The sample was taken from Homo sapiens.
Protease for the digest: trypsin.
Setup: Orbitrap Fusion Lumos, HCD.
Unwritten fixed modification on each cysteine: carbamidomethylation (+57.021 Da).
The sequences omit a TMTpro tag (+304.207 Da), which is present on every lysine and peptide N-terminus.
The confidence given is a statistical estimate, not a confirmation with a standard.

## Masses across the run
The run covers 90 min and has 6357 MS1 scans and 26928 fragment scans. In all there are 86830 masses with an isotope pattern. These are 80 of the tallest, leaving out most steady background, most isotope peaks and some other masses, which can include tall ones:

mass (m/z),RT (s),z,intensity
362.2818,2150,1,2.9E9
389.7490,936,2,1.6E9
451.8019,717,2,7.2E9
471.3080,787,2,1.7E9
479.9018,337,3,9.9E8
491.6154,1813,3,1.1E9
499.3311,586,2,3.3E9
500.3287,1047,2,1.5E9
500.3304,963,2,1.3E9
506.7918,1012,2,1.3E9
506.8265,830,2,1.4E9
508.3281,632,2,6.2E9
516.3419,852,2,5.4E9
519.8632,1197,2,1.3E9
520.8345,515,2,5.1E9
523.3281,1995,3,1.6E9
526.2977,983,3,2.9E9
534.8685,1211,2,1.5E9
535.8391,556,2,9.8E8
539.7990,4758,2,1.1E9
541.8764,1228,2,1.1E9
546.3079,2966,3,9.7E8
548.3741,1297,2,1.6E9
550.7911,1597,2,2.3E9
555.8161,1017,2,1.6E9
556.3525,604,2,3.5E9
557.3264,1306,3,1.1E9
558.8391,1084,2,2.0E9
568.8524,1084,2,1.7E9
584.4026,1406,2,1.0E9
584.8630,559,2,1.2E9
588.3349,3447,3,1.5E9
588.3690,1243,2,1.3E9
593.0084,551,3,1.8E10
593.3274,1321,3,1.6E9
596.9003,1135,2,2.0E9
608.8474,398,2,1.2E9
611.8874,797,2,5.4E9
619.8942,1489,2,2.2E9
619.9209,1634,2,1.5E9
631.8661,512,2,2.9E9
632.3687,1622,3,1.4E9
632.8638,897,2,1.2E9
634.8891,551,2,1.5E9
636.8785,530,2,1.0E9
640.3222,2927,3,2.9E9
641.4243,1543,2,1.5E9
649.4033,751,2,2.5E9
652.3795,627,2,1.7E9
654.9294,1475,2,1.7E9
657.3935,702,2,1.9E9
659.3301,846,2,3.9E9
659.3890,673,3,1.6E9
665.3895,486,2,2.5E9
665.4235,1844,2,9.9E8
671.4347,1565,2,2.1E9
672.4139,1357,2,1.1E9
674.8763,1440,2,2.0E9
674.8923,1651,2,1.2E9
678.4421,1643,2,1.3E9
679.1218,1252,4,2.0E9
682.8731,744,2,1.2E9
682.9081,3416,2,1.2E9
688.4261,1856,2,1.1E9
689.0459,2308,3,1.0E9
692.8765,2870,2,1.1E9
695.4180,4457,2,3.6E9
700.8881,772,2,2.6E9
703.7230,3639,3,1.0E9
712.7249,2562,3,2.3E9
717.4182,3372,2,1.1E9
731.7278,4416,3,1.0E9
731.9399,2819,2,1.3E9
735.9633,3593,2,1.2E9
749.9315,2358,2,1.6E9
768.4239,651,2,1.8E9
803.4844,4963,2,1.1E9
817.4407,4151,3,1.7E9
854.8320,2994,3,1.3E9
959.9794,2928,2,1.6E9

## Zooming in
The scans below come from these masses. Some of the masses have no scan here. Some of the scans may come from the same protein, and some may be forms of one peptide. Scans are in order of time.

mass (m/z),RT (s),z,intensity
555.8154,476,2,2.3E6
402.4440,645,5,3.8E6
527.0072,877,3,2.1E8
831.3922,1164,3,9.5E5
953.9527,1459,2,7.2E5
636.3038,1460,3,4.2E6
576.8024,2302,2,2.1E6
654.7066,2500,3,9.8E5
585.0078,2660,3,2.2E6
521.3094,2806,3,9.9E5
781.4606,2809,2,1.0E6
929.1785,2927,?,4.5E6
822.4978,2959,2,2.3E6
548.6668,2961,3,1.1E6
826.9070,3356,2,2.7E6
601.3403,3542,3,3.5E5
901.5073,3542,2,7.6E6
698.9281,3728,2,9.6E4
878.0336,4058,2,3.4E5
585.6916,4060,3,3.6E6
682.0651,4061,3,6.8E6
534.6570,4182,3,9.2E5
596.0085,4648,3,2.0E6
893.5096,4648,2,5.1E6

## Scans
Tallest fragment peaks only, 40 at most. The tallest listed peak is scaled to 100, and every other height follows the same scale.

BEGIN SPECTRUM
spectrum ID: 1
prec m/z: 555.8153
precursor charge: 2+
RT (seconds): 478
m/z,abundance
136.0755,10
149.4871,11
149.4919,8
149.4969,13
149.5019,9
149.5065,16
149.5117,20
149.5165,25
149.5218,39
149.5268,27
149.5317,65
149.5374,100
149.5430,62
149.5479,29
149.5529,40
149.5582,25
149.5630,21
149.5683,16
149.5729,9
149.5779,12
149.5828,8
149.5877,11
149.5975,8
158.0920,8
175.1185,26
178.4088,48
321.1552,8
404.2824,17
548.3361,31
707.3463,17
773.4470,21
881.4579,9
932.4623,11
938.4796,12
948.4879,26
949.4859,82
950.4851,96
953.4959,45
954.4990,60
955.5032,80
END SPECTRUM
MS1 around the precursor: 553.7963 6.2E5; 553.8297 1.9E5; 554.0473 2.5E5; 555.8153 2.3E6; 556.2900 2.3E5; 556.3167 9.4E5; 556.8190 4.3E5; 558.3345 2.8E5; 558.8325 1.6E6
Peak labels:
mz,ion
175.1185,y1 +R
707.3463,y6
404.2824,b1 +V
548.3361,b3 +SG
773.4470,b5 +PQ
158.0920,y1-NH3
321.1552,y2-NH3
136.0755,immonium Y
Top hit: VSGPQYR
Confidence in the match: probable
Alternative assignments: none found
Protein: Target of rapamycin complex 2 subunit MAPKAP1 (MAPKAP1, Q9BPZ7)

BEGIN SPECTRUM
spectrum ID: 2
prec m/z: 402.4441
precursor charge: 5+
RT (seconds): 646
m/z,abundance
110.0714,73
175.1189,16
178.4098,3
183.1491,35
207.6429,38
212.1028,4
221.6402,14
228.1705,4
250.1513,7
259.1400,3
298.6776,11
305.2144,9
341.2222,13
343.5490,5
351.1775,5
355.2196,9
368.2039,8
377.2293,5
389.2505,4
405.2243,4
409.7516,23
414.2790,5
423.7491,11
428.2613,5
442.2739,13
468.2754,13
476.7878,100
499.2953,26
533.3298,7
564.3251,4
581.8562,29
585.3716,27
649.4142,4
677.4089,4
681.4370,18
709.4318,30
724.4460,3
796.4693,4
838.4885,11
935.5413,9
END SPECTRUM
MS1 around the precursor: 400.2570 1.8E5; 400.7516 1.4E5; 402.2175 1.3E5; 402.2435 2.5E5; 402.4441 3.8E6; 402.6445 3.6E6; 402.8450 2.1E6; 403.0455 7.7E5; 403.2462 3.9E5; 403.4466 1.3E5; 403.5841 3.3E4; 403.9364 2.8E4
Peak labels:
mz,ion
175.1189,y1 +R
389.2505,y3 +LT
585.3716,y5 +PV
428.2613,y7^2 +NR
476.7878,y8^2 +P
533.3298,y9^2 +I
581.8562,y10^2 +P
442.2739,b1 +H
221.6402,b1^2
499.2953,b2 +G
250.1513,b2^2
298.6776,b3^2 +P
709.4318,b4 +L
355.2196,b4^2
423.7491,b5^2 +H
259.1400,y2-NH3
724.4460,y6-NH3
838.4885,y7-NH3
935.5413,y8-NH3
468.2754,y8-NH3^2
414.2790,a1
681.4370,a4
212.1028,internal PN
368.2039,internal PNR
405.2243,internal GPLH
564.3251,internal PNRPV
677.4089,internal PNRPVL
110.0714,immonium H
305.2144,tag ion
Top hit: HGPLHPIPNRPVLTR
Confidence in the match: confident
Alternative assignments: none found
Protein: PR domain zinc finger protein 10 (PRDM10, Q9NQV6)

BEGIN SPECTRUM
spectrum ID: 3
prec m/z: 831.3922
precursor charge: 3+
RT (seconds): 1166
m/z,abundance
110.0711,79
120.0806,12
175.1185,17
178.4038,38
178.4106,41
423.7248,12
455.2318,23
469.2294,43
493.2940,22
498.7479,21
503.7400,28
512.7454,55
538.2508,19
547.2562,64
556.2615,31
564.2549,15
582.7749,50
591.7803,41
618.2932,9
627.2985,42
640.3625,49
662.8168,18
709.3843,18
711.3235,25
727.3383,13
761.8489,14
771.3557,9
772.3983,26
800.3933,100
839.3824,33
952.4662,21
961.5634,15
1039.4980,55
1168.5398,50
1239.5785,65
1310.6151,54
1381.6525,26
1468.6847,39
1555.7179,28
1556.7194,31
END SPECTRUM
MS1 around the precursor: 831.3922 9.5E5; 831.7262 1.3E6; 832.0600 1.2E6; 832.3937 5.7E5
Peak labels:
mz,ion
175.1185,y1 +R
564.2549,y4 +CTQ
711.3235,y5 +F
839.3824,y6 +Q
952.4662,y7 +I
1039.4980,y8 +S
1168.5398,y9 +E
1239.5785,y10 +A
1310.6151,y11 +A
1381.6525,y12 +A
1468.6847,y13 +S
1555.7179,y14 +S
493.2940,b2 +ST
640.3625,b3 +F
800.3933,b4 +C
469.2294,b5^2 +H
512.7454,b6^2 +S
556.2615,b7^2 +S
591.7803,b8^2 +A
627.2985,b9^2 +A
662.8168,b10^2 +A
727.3383,b11^2 +E
503.7400,b6-H2O^2
547.2562,b7-H2O^2
582.7749,b8-H2O^2
618.2932,b9-H2O^2
761.8489,b12-H2O^2
772.3983,a4
110.0711,immonium H
120.0806,immonium F
1556.7194,y14 iso1
Top hit: STFCHSSAAAESIQFCTQR
Confidence in the match: confident
Alternative assignments: none found
Protein: Usherin (USH2A, O75445)

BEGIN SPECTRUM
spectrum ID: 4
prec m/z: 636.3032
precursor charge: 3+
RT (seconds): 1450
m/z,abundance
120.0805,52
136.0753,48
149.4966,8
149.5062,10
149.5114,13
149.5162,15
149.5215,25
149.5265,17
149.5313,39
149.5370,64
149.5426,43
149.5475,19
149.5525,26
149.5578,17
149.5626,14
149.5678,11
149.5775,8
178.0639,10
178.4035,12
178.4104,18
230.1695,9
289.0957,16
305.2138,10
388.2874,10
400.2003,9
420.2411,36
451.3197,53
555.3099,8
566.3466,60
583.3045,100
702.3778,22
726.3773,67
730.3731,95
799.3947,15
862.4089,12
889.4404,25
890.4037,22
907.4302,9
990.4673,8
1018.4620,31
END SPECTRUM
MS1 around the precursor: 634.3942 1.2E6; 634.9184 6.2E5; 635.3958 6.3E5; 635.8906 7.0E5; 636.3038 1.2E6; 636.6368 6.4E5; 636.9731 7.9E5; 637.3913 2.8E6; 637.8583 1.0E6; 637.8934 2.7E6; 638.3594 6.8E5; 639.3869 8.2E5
Peak labels:
mz,ion
451.3197,y1 +K
566.3466,y2 +D
726.3773,y3 +C
889.4404,y4 +Y
420.2411,b1 +D
583.3045,b2 +Y
730.3731,b3 +F
890.4037,b4 +C
1018.4620,b5 +Q
555.3099,a2
702.3778,a3
862.4089,a4
990.4673,a5
289.0957,internal CQ
120.0805,immonium F
136.0753,immonium Y
305.2138,tag ion
Top hit: DYFCQYCDK
Confidence in the match: confident
Alternative assignments: none found
Protein: PR domain zinc finger protein 10 (PRDM10, Q9NQV6)

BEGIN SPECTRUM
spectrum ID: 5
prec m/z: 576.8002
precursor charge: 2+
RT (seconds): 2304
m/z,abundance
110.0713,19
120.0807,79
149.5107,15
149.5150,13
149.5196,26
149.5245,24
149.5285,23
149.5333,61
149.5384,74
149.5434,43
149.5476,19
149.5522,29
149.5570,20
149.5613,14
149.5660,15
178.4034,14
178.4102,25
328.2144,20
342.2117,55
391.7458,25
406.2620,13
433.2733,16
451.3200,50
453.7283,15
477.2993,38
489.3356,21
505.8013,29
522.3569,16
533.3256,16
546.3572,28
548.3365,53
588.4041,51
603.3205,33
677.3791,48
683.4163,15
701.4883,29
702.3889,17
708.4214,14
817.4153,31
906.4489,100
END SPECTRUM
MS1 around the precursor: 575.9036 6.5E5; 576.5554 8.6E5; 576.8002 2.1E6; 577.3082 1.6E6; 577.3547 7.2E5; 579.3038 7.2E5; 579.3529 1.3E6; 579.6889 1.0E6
Peak labels: no assignments
Top hit: unknown

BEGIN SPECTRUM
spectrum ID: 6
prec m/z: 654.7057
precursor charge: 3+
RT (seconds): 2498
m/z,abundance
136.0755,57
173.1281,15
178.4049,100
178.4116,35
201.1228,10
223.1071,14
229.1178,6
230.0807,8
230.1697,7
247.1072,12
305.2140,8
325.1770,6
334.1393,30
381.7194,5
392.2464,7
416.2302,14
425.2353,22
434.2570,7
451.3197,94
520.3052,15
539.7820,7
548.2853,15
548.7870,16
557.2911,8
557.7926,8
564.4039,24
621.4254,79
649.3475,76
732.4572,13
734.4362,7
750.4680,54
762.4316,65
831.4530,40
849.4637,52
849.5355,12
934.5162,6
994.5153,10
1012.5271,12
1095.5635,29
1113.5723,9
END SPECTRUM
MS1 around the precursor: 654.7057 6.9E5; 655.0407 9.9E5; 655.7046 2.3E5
Peak labels:
mz,ion
451.3197,y1 +K
564.4039,y2 +L
621.4254,y3 +G
750.4680,y4 +E
849.5355,y5 +V
392.2464,b1 +S
520.3052,b2 +Q
649.3475,b3 +E
762.4316,b4 +L
849.4637,b5 +S
1012.5271,b6 +Y
1113.5723,b7 +T
732.4572,y4-H2O
831.4530,b5-H2O
994.5153,b6-H2O
1095.5635,b7-H2O
734.4362,a4
173.1281,internal LS-CO
201.1228,internal LS
229.1178,internal VE
136.0755,immonium Y
305.2140,tag ion
Top hit: SQELSYTVEGLK
Confidence in the match: confident
Alternative assignments: none found
Protein: Usherin (USH2A, O75445)

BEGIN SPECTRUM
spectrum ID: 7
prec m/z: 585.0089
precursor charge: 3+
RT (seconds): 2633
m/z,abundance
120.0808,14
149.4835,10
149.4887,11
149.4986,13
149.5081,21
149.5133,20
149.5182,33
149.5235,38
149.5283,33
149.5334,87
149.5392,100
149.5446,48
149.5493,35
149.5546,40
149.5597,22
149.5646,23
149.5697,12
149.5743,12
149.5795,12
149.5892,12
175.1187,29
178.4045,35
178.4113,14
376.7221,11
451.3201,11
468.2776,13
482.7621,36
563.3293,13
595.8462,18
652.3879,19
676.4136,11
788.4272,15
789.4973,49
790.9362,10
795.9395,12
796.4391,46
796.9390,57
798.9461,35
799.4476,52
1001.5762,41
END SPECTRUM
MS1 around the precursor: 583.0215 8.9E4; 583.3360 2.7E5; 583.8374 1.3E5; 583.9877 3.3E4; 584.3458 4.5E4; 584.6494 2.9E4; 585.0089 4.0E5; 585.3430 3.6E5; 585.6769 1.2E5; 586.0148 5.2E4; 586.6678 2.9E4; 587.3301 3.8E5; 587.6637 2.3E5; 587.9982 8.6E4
Peak labels:
mz,ion
175.1187,y1 +R
563.3293,y4 +LFQ
676.4136,y5 +L
789.4973,y6 +L
1001.5762,y8 +PD
468.2776,b1 +Y
376.7221,b3^2 +QR
482.7621,b5^2 +PD
595.8462,b7^2 +LL
652.3879,b8^2 +L
120.0808,immonium F
Top hit: YQRPDLLLFQR
Confidence in the match: confident
Alternative assignments: none found
Protein: Flap endonuclease GEN homolog 1 (GEN1, Q17RS7)

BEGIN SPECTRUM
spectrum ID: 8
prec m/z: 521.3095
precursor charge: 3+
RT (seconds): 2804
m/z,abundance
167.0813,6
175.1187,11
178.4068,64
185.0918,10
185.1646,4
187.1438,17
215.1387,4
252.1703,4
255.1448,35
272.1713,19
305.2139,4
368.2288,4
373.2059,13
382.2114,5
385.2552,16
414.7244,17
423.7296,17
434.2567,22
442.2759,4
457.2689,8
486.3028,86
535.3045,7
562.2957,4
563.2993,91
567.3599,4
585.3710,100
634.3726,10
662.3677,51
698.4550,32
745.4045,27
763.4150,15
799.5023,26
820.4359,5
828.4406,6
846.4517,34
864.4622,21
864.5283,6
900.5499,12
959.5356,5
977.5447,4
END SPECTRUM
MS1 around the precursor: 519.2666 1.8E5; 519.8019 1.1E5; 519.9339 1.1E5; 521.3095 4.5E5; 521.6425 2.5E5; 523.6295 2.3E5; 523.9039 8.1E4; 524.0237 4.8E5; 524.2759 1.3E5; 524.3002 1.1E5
Peak labels:
mz,ion
175.1187,y1 +R
272.1713,y2 +P
385.2552,y3 +L
486.3028,y4 +T
585.3710,y5 +V
698.4550,y6 +L
799.5023,y7 +T
900.5499,y8 +T
434.2567,b1 +E
563.2993,b2 +E
662.3677,b3 +V
763.4150,b4 +T
864.4622,b5 +T
977.5447,b6 +L
255.1448,y2-NH3
368.2288,y3-NH3
567.3599,y5-H2O
745.4045,b4-H2O
846.4517,b5-H2O
959.5356,b6-H2O
535.3045,a2
634.3726,a3
187.1438,internal TL-CO
215.1387,internal TL
305.2139,tag ion
Top hit: EEVTTLVTLPR
Confidence in the match: confident
Alternative assignments: none found
Protein: Usherin (USH2A, O75445)

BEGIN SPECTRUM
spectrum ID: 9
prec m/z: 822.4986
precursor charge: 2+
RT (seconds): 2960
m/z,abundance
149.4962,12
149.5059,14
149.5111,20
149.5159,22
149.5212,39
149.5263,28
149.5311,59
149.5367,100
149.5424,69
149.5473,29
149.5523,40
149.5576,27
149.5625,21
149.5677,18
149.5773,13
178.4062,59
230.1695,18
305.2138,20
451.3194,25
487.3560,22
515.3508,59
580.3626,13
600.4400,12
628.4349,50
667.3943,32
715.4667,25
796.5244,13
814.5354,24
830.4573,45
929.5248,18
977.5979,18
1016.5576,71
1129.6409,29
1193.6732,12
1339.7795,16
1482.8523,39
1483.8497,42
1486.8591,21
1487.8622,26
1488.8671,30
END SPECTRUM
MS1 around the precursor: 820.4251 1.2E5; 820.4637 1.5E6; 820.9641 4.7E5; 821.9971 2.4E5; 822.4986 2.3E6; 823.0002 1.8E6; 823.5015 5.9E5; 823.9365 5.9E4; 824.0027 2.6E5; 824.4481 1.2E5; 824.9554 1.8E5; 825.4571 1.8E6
Peak labels:
mz,ion
451.3194,y1 +K
580.3626,y2 +E
667.3943,y3 +S
830.4573,y4 +Y
929.5248,y5 +V
1016.5576,y6 +S
1129.6409,y7 +I
515.3508,b2 +PL
628.4349,b3 +I
715.4667,b4 +S
814.5354,b5 +V
977.5979,b6 +Y
1193.6732,b8 +SE
796.5244,b5-H2O
487.3560,a2
600.4400,a3
305.2138,tag ion
Top hit: PLISVYSEK
Confidence in the match: confident
Alternative assignments: none found
Protein: Large ribosomal subunit protein uL4 (RPL4, P36578)

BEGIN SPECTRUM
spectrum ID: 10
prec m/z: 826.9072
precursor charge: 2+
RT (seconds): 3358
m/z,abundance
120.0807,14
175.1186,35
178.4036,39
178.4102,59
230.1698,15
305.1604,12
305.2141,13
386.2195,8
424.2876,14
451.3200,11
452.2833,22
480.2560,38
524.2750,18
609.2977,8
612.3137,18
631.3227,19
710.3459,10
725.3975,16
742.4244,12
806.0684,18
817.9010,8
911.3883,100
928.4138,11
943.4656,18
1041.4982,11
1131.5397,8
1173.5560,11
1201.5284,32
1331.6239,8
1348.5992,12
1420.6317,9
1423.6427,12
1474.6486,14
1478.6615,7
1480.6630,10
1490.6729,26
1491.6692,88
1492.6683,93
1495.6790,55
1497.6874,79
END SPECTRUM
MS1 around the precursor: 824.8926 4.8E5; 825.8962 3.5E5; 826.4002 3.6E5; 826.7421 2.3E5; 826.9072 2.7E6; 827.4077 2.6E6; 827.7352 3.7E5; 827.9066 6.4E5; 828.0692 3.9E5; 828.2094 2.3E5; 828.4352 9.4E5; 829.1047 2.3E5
Peak labels:
mz,ion
175.1186,y1 +R
480.2560,y4 +SAF
609.2977,y5 +E
710.3459,y6 +T
928.4138,y7 +W[+31.9898]
1041.4982,y8 +I
1201.5284,y9 +C
452.2833,b1 +F
612.3137,b2 +C
725.3975,b3 +I
943.4656,b4 +W[+31.9898]
1173.5560,b6 +TE
1331.6239,b8 +SA
305.1604,y2-NH3
911.3883,y7-NH3
424.2876,a1
817.9010,precursor-H2O^2
120.0807,immonium F
305.2141,tag ion
Top hit: FCIW[+31.9898]TESAFR
Confidence in the match: probable
Alternative assignments: none found
Protein: Large ribosomal subunit protein uL4 (RPL4, P36578)

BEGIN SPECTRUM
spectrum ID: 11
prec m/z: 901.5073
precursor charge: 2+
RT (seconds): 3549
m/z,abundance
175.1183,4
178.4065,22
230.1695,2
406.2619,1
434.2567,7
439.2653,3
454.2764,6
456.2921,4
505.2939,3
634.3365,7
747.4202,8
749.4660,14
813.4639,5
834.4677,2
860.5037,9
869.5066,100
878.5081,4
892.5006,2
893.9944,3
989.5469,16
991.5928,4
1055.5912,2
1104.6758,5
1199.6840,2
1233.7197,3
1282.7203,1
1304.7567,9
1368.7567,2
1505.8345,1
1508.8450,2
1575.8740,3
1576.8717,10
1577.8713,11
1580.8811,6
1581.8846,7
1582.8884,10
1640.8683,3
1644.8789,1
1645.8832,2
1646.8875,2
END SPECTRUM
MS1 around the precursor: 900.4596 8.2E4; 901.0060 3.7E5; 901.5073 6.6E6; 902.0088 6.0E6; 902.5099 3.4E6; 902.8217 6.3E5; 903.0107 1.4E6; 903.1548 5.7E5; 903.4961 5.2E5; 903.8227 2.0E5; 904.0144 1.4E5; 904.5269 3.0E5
Peak labels:
mz,ion
175.1183,y1 +R
456.2921,y4 +PAI
813.4639,y7 +PLM[+15.9949]
1055.5912,y9 +LE
1368.7567,y12 +AEL
434.2567,b1 +E
505.2939,b2 +A
634.3365,b3 +E
747.4202,b4 +L
860.5037,b5 +L
989.5469,b6 +E
1199.6840,b8 +PL
439.2653,y4-NH3
749.4660,y7-CH4SO
878.5081,y8-CH4SO
991.5928,y9-CH4SO
1104.6758,y10-CH4SO
1233.7197,y11-CH4SO
1304.7567,y12-CH4SO
1282.7203,b9-CH4SO
406.2619,a1
869.5066,precursor-CH4SO^2
892.5006,precursor-H2O^2
Top hit: EAELLEPLM[+15.9949]PAIR
Confidence in the match: confident
Alternative assignments: none found
Protein: Coatomer subunit beta (COPB1, P53618)

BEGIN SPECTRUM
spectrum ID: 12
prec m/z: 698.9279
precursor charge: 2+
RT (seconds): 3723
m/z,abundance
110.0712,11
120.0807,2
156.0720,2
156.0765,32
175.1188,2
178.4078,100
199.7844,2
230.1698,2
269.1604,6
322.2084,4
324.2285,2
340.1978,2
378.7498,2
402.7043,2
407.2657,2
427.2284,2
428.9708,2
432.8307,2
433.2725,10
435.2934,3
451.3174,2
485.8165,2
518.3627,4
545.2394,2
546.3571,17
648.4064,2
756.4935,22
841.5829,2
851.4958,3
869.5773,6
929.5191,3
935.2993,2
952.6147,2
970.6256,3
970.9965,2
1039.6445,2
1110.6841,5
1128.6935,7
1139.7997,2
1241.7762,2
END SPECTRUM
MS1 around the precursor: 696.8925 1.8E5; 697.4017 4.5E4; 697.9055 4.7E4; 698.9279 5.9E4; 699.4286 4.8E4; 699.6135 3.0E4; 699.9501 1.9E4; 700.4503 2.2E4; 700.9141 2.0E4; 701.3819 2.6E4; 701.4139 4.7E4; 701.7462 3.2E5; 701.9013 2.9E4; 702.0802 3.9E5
Peak labels:
mz,ion
156.0765,y1 +H
269.1604,y2 +L
340.1978,y3 +A
427.2284,y4 +S
851.4958,y8
433.2725,b1 +Q
546.3571,b2 +L
756.4935,b4 +PL
869.5773,b5 +L
970.6256,b6 +T
1128.6935,b8 +SA
1241.7762,b9 +L
952.6147,b6-H2O
1039.6445,b7-H2O
1110.6841,b8-H2O
518.3627,a2
841.5829,a5
324.2285,internal LPL
110.0712,immonium H
Top hit: QLPLLTSALH
Confidence in the match: confident
Alternative assignments: none found
Protein: Nucleolar protein 6 (NOL6, Q9H6R4)

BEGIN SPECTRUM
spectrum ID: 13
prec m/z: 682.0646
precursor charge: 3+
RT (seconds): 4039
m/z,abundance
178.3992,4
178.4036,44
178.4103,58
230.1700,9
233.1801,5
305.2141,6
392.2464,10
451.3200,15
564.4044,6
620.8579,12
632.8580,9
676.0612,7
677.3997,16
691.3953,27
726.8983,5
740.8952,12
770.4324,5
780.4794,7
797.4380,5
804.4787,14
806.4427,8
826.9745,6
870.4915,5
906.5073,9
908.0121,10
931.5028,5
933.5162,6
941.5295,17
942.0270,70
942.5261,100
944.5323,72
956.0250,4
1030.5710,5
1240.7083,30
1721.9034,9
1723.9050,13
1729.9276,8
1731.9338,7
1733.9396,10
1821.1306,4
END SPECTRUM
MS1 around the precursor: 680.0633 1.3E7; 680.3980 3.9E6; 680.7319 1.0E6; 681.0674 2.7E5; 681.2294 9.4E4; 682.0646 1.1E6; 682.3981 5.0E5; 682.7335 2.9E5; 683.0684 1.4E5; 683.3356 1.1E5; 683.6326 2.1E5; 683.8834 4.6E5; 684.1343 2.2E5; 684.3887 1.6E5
Peak labels:
mz,ion
451.3200,y1 +K
564.4044,y2 +I
780.4794,y4 +SE
931.5028,y5 +E[+21.9819]
1030.5710,y6 +V
1240.7083,y8 +PI
620.8579,y8^2
677.3997,y9^2 +I
770.4324,y11^2 +GE
826.9745,y12^2 +L
392.2464,b1 +S
691.3953,b4 +LGE
804.4787,b5 +I
676.0612,precursor-H2O^3
305.2141,tag ion
Top hit: SLGEIPIVESEIK and a sodium ion in place of a proton (+21.982 Da), position not fixed by the fragments
Confidence in the match: probable
Alternative assignments: none found
Protein: Coatomer subunit beta (COPB1, P53618)

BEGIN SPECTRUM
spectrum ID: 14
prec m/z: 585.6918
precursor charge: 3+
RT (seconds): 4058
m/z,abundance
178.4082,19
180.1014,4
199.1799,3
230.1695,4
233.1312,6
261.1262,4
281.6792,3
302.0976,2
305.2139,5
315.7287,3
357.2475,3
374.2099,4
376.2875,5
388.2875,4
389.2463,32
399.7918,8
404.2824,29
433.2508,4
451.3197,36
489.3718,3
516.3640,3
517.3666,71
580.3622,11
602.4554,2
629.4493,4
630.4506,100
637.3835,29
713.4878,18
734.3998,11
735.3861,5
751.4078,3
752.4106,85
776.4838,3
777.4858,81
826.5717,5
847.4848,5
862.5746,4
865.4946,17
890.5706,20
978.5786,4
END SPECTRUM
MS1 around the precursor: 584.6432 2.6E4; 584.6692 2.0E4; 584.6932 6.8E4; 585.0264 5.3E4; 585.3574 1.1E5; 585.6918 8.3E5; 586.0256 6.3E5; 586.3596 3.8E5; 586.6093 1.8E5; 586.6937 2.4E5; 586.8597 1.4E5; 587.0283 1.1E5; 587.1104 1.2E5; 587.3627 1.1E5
Peak labels:
mz,ion
451.3197,y1 +K
580.3622,y2 +E
637.3835,y3 +G
752.4106,y4 +N[+0.9840]
865.4946,y5 +L
433.2508,y5^2
978.5786,y6 +I
404.2824,b1 +V
517.3666,b2 +I
630.4506,b3 +I
777.4858,b4 +M[+15.9949]
890.5706,b5 +I
281.6792,y2-H2O^2
734.3998,y4-H2O
735.3861,y4-NH3
847.4848,y5-H2O
713.4878,b4-CH4SO
826.5717,b5-CH4SO
376.2875,a1
489.3718,a2
602.4554,a3
862.5746,a5
233.1312,internal IM[+15.9949]-CO
261.1262,internal IM[+15.9949]
302.0976,internal N[+0.9840]GE
374.2099,internal IIM[+15.9949]
305.2139,tag ion
Top hit: VIIM[+15.9949]ILN[+0.9840]GEK
Confidence in the match: confident
Alternative assignments: none found
Protein: Coatomer subunit beta (COPB1, P53618)

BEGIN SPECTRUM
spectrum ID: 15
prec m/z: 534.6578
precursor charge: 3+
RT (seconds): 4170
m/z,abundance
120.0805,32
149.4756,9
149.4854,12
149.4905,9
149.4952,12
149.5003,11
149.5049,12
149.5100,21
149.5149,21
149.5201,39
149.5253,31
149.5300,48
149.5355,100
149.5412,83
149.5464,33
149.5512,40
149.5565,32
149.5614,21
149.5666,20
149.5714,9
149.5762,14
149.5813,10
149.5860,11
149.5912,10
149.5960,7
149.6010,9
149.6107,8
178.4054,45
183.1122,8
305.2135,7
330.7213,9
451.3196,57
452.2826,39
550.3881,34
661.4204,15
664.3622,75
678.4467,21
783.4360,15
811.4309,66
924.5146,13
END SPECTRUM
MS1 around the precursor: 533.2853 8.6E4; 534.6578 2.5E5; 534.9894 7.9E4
Peak labels:
mz,ion
451.3196,y1 +K
550.3881,y2 +V
678.4467,y3 +Q
452.2826,b1 +F
664.3622,b3 +PD
811.4309,b4 +F
924.5146,b5 +I
661.4204,y3-NH3
783.4360,a4
120.0805,immonium F
305.2135,tag ion
Top hit: FPDFIQVK
Confidence in the match: confident
Alternative assignments: none found
Protein: PR domain zinc finger protein 10 (PRDM10, Q9NQV6)

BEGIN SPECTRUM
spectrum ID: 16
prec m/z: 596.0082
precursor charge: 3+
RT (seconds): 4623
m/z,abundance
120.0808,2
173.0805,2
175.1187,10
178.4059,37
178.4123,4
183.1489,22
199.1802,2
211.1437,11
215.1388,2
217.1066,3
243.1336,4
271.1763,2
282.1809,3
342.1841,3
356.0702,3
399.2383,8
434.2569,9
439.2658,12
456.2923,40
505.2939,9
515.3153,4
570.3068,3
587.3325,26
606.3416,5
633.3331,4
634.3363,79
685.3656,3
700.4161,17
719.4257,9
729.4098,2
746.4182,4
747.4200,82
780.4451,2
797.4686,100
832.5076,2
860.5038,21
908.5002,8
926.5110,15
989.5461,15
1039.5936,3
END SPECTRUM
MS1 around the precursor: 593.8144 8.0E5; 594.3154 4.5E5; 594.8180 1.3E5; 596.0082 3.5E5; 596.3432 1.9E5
Against scan 11, this peptide measures about 16.00 Da lighter. Recurring here: scan 11's b1, b2, b3, b4, b5, b6, y1 and y4. Shifted by that mass: that scan's y7 to 797.4686, y9 to 1039.5936.
Peak labels:
mz,ion
175.1187,y1 +R
456.2923,y4 +PAI
587.3325,y5 +M
700.4161,y6 +L
797.4686,y7 +P
399.2383,y7^2
926.5110,y8 +E
1039.5936,y9 +L
434.2569,b1 +E
505.2939,b2 +A
634.3363,b3 +E
747.4200,b4 +L
860.5038,b5 +L
989.5461,b6 +E
271.1763,y2-NH3
439.2658,y4-NH3
570.3068,y5-NH3
780.4451,y7-NH3
908.5002,y8-H2O
729.4098,b4-H2O
606.3416,a3
719.4257,a4
832.5076,a5
183.1489,internal PL-CO
211.1437,internal PL
215.1388,internal EL-CO
243.1336,internal EL
282.1809,internal PAI
342.1841,internal PLM
Top hit: EAELLEPLMPAIR
Confidence in the match: confident
Alternative assignments: none found
Protein: Coatomer subunit beta (COPB1, P53618)

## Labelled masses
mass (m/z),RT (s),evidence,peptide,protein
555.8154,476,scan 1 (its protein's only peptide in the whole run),VSGPQYR,MAPKAP1 (rests on one peptide)
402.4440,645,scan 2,HGPLHPIPNRPVLTR,PRDM10
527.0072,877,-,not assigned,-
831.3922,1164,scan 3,STFCHSSAAAESIQFCTQR,USH2A
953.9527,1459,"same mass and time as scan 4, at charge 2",DYFCQYCDK,PRDM10
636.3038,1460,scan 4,DYFCQYCDK,PRDM10
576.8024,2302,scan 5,not assigned,-
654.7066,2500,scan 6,SQELSYTVEGLK,USH2A
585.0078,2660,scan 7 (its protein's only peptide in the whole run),YQRPDLLLFQR,GEN1 (rests on one peptide)
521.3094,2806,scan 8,EEVTTLVTLPR,USH2A
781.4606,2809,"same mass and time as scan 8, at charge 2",EEVTTLVTLPR,USH2A
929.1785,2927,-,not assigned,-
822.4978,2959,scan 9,PLISVYSEK,RPL4
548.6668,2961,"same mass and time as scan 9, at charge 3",PLISVYSEK,RPL4
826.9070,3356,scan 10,FCIW[+31.9898]TESAFR,RPL4
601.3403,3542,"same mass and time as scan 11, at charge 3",EAELLEPLM[+15.9949]PAIR,COPB1
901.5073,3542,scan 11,EAELLEPLM[+15.9949]PAIR,COPB1
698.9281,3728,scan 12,QLPLLTSALH,NOL6
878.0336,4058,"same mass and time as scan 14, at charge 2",VIIM[+15.9949]ILN[+0.9840]GEK,COPB1
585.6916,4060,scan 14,VIIM[+15.9949]ILN[+0.9840]GEK,COPB1
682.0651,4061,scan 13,"SLGEIPIVESEIK and a sodium ion in place of a proton (+21.982 Da), position not fixed by the fragments",COPB1
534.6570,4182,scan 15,FPDFIQVK,PRDM10
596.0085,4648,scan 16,EAELLEPLMPAIR,COPB1
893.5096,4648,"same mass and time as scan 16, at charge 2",EAELLEPLMPAIR,COPB1

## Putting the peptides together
- Scans 2, 4 and 15: 3 peptides of PR domain zinc finger protein 10 (PRDM10, Q9NQV6). These scans cover residues 189-203, 625-632 and 771-779 of its 1147 residues.
- Scans 3, 6 and 8: 3 peptides of Usherin (USH2A, O75445). These scans cover residues 64-82, 1424-1435 and 2667-2677 of its 5202 residues.
- Scans 9 and 10: 2 peptides of Large ribosomal subunit protein uL4 (RPL4, P36578). These scans cover residues 6-14 and 249-258 of its 427 residues.
- Scans 11, 13, 14 and 16: 3 peptides of Coatomer subunit beta (COPB1, P53618). These scans cover residues 45-54, 129-141 and 482-494 of its 953 residues.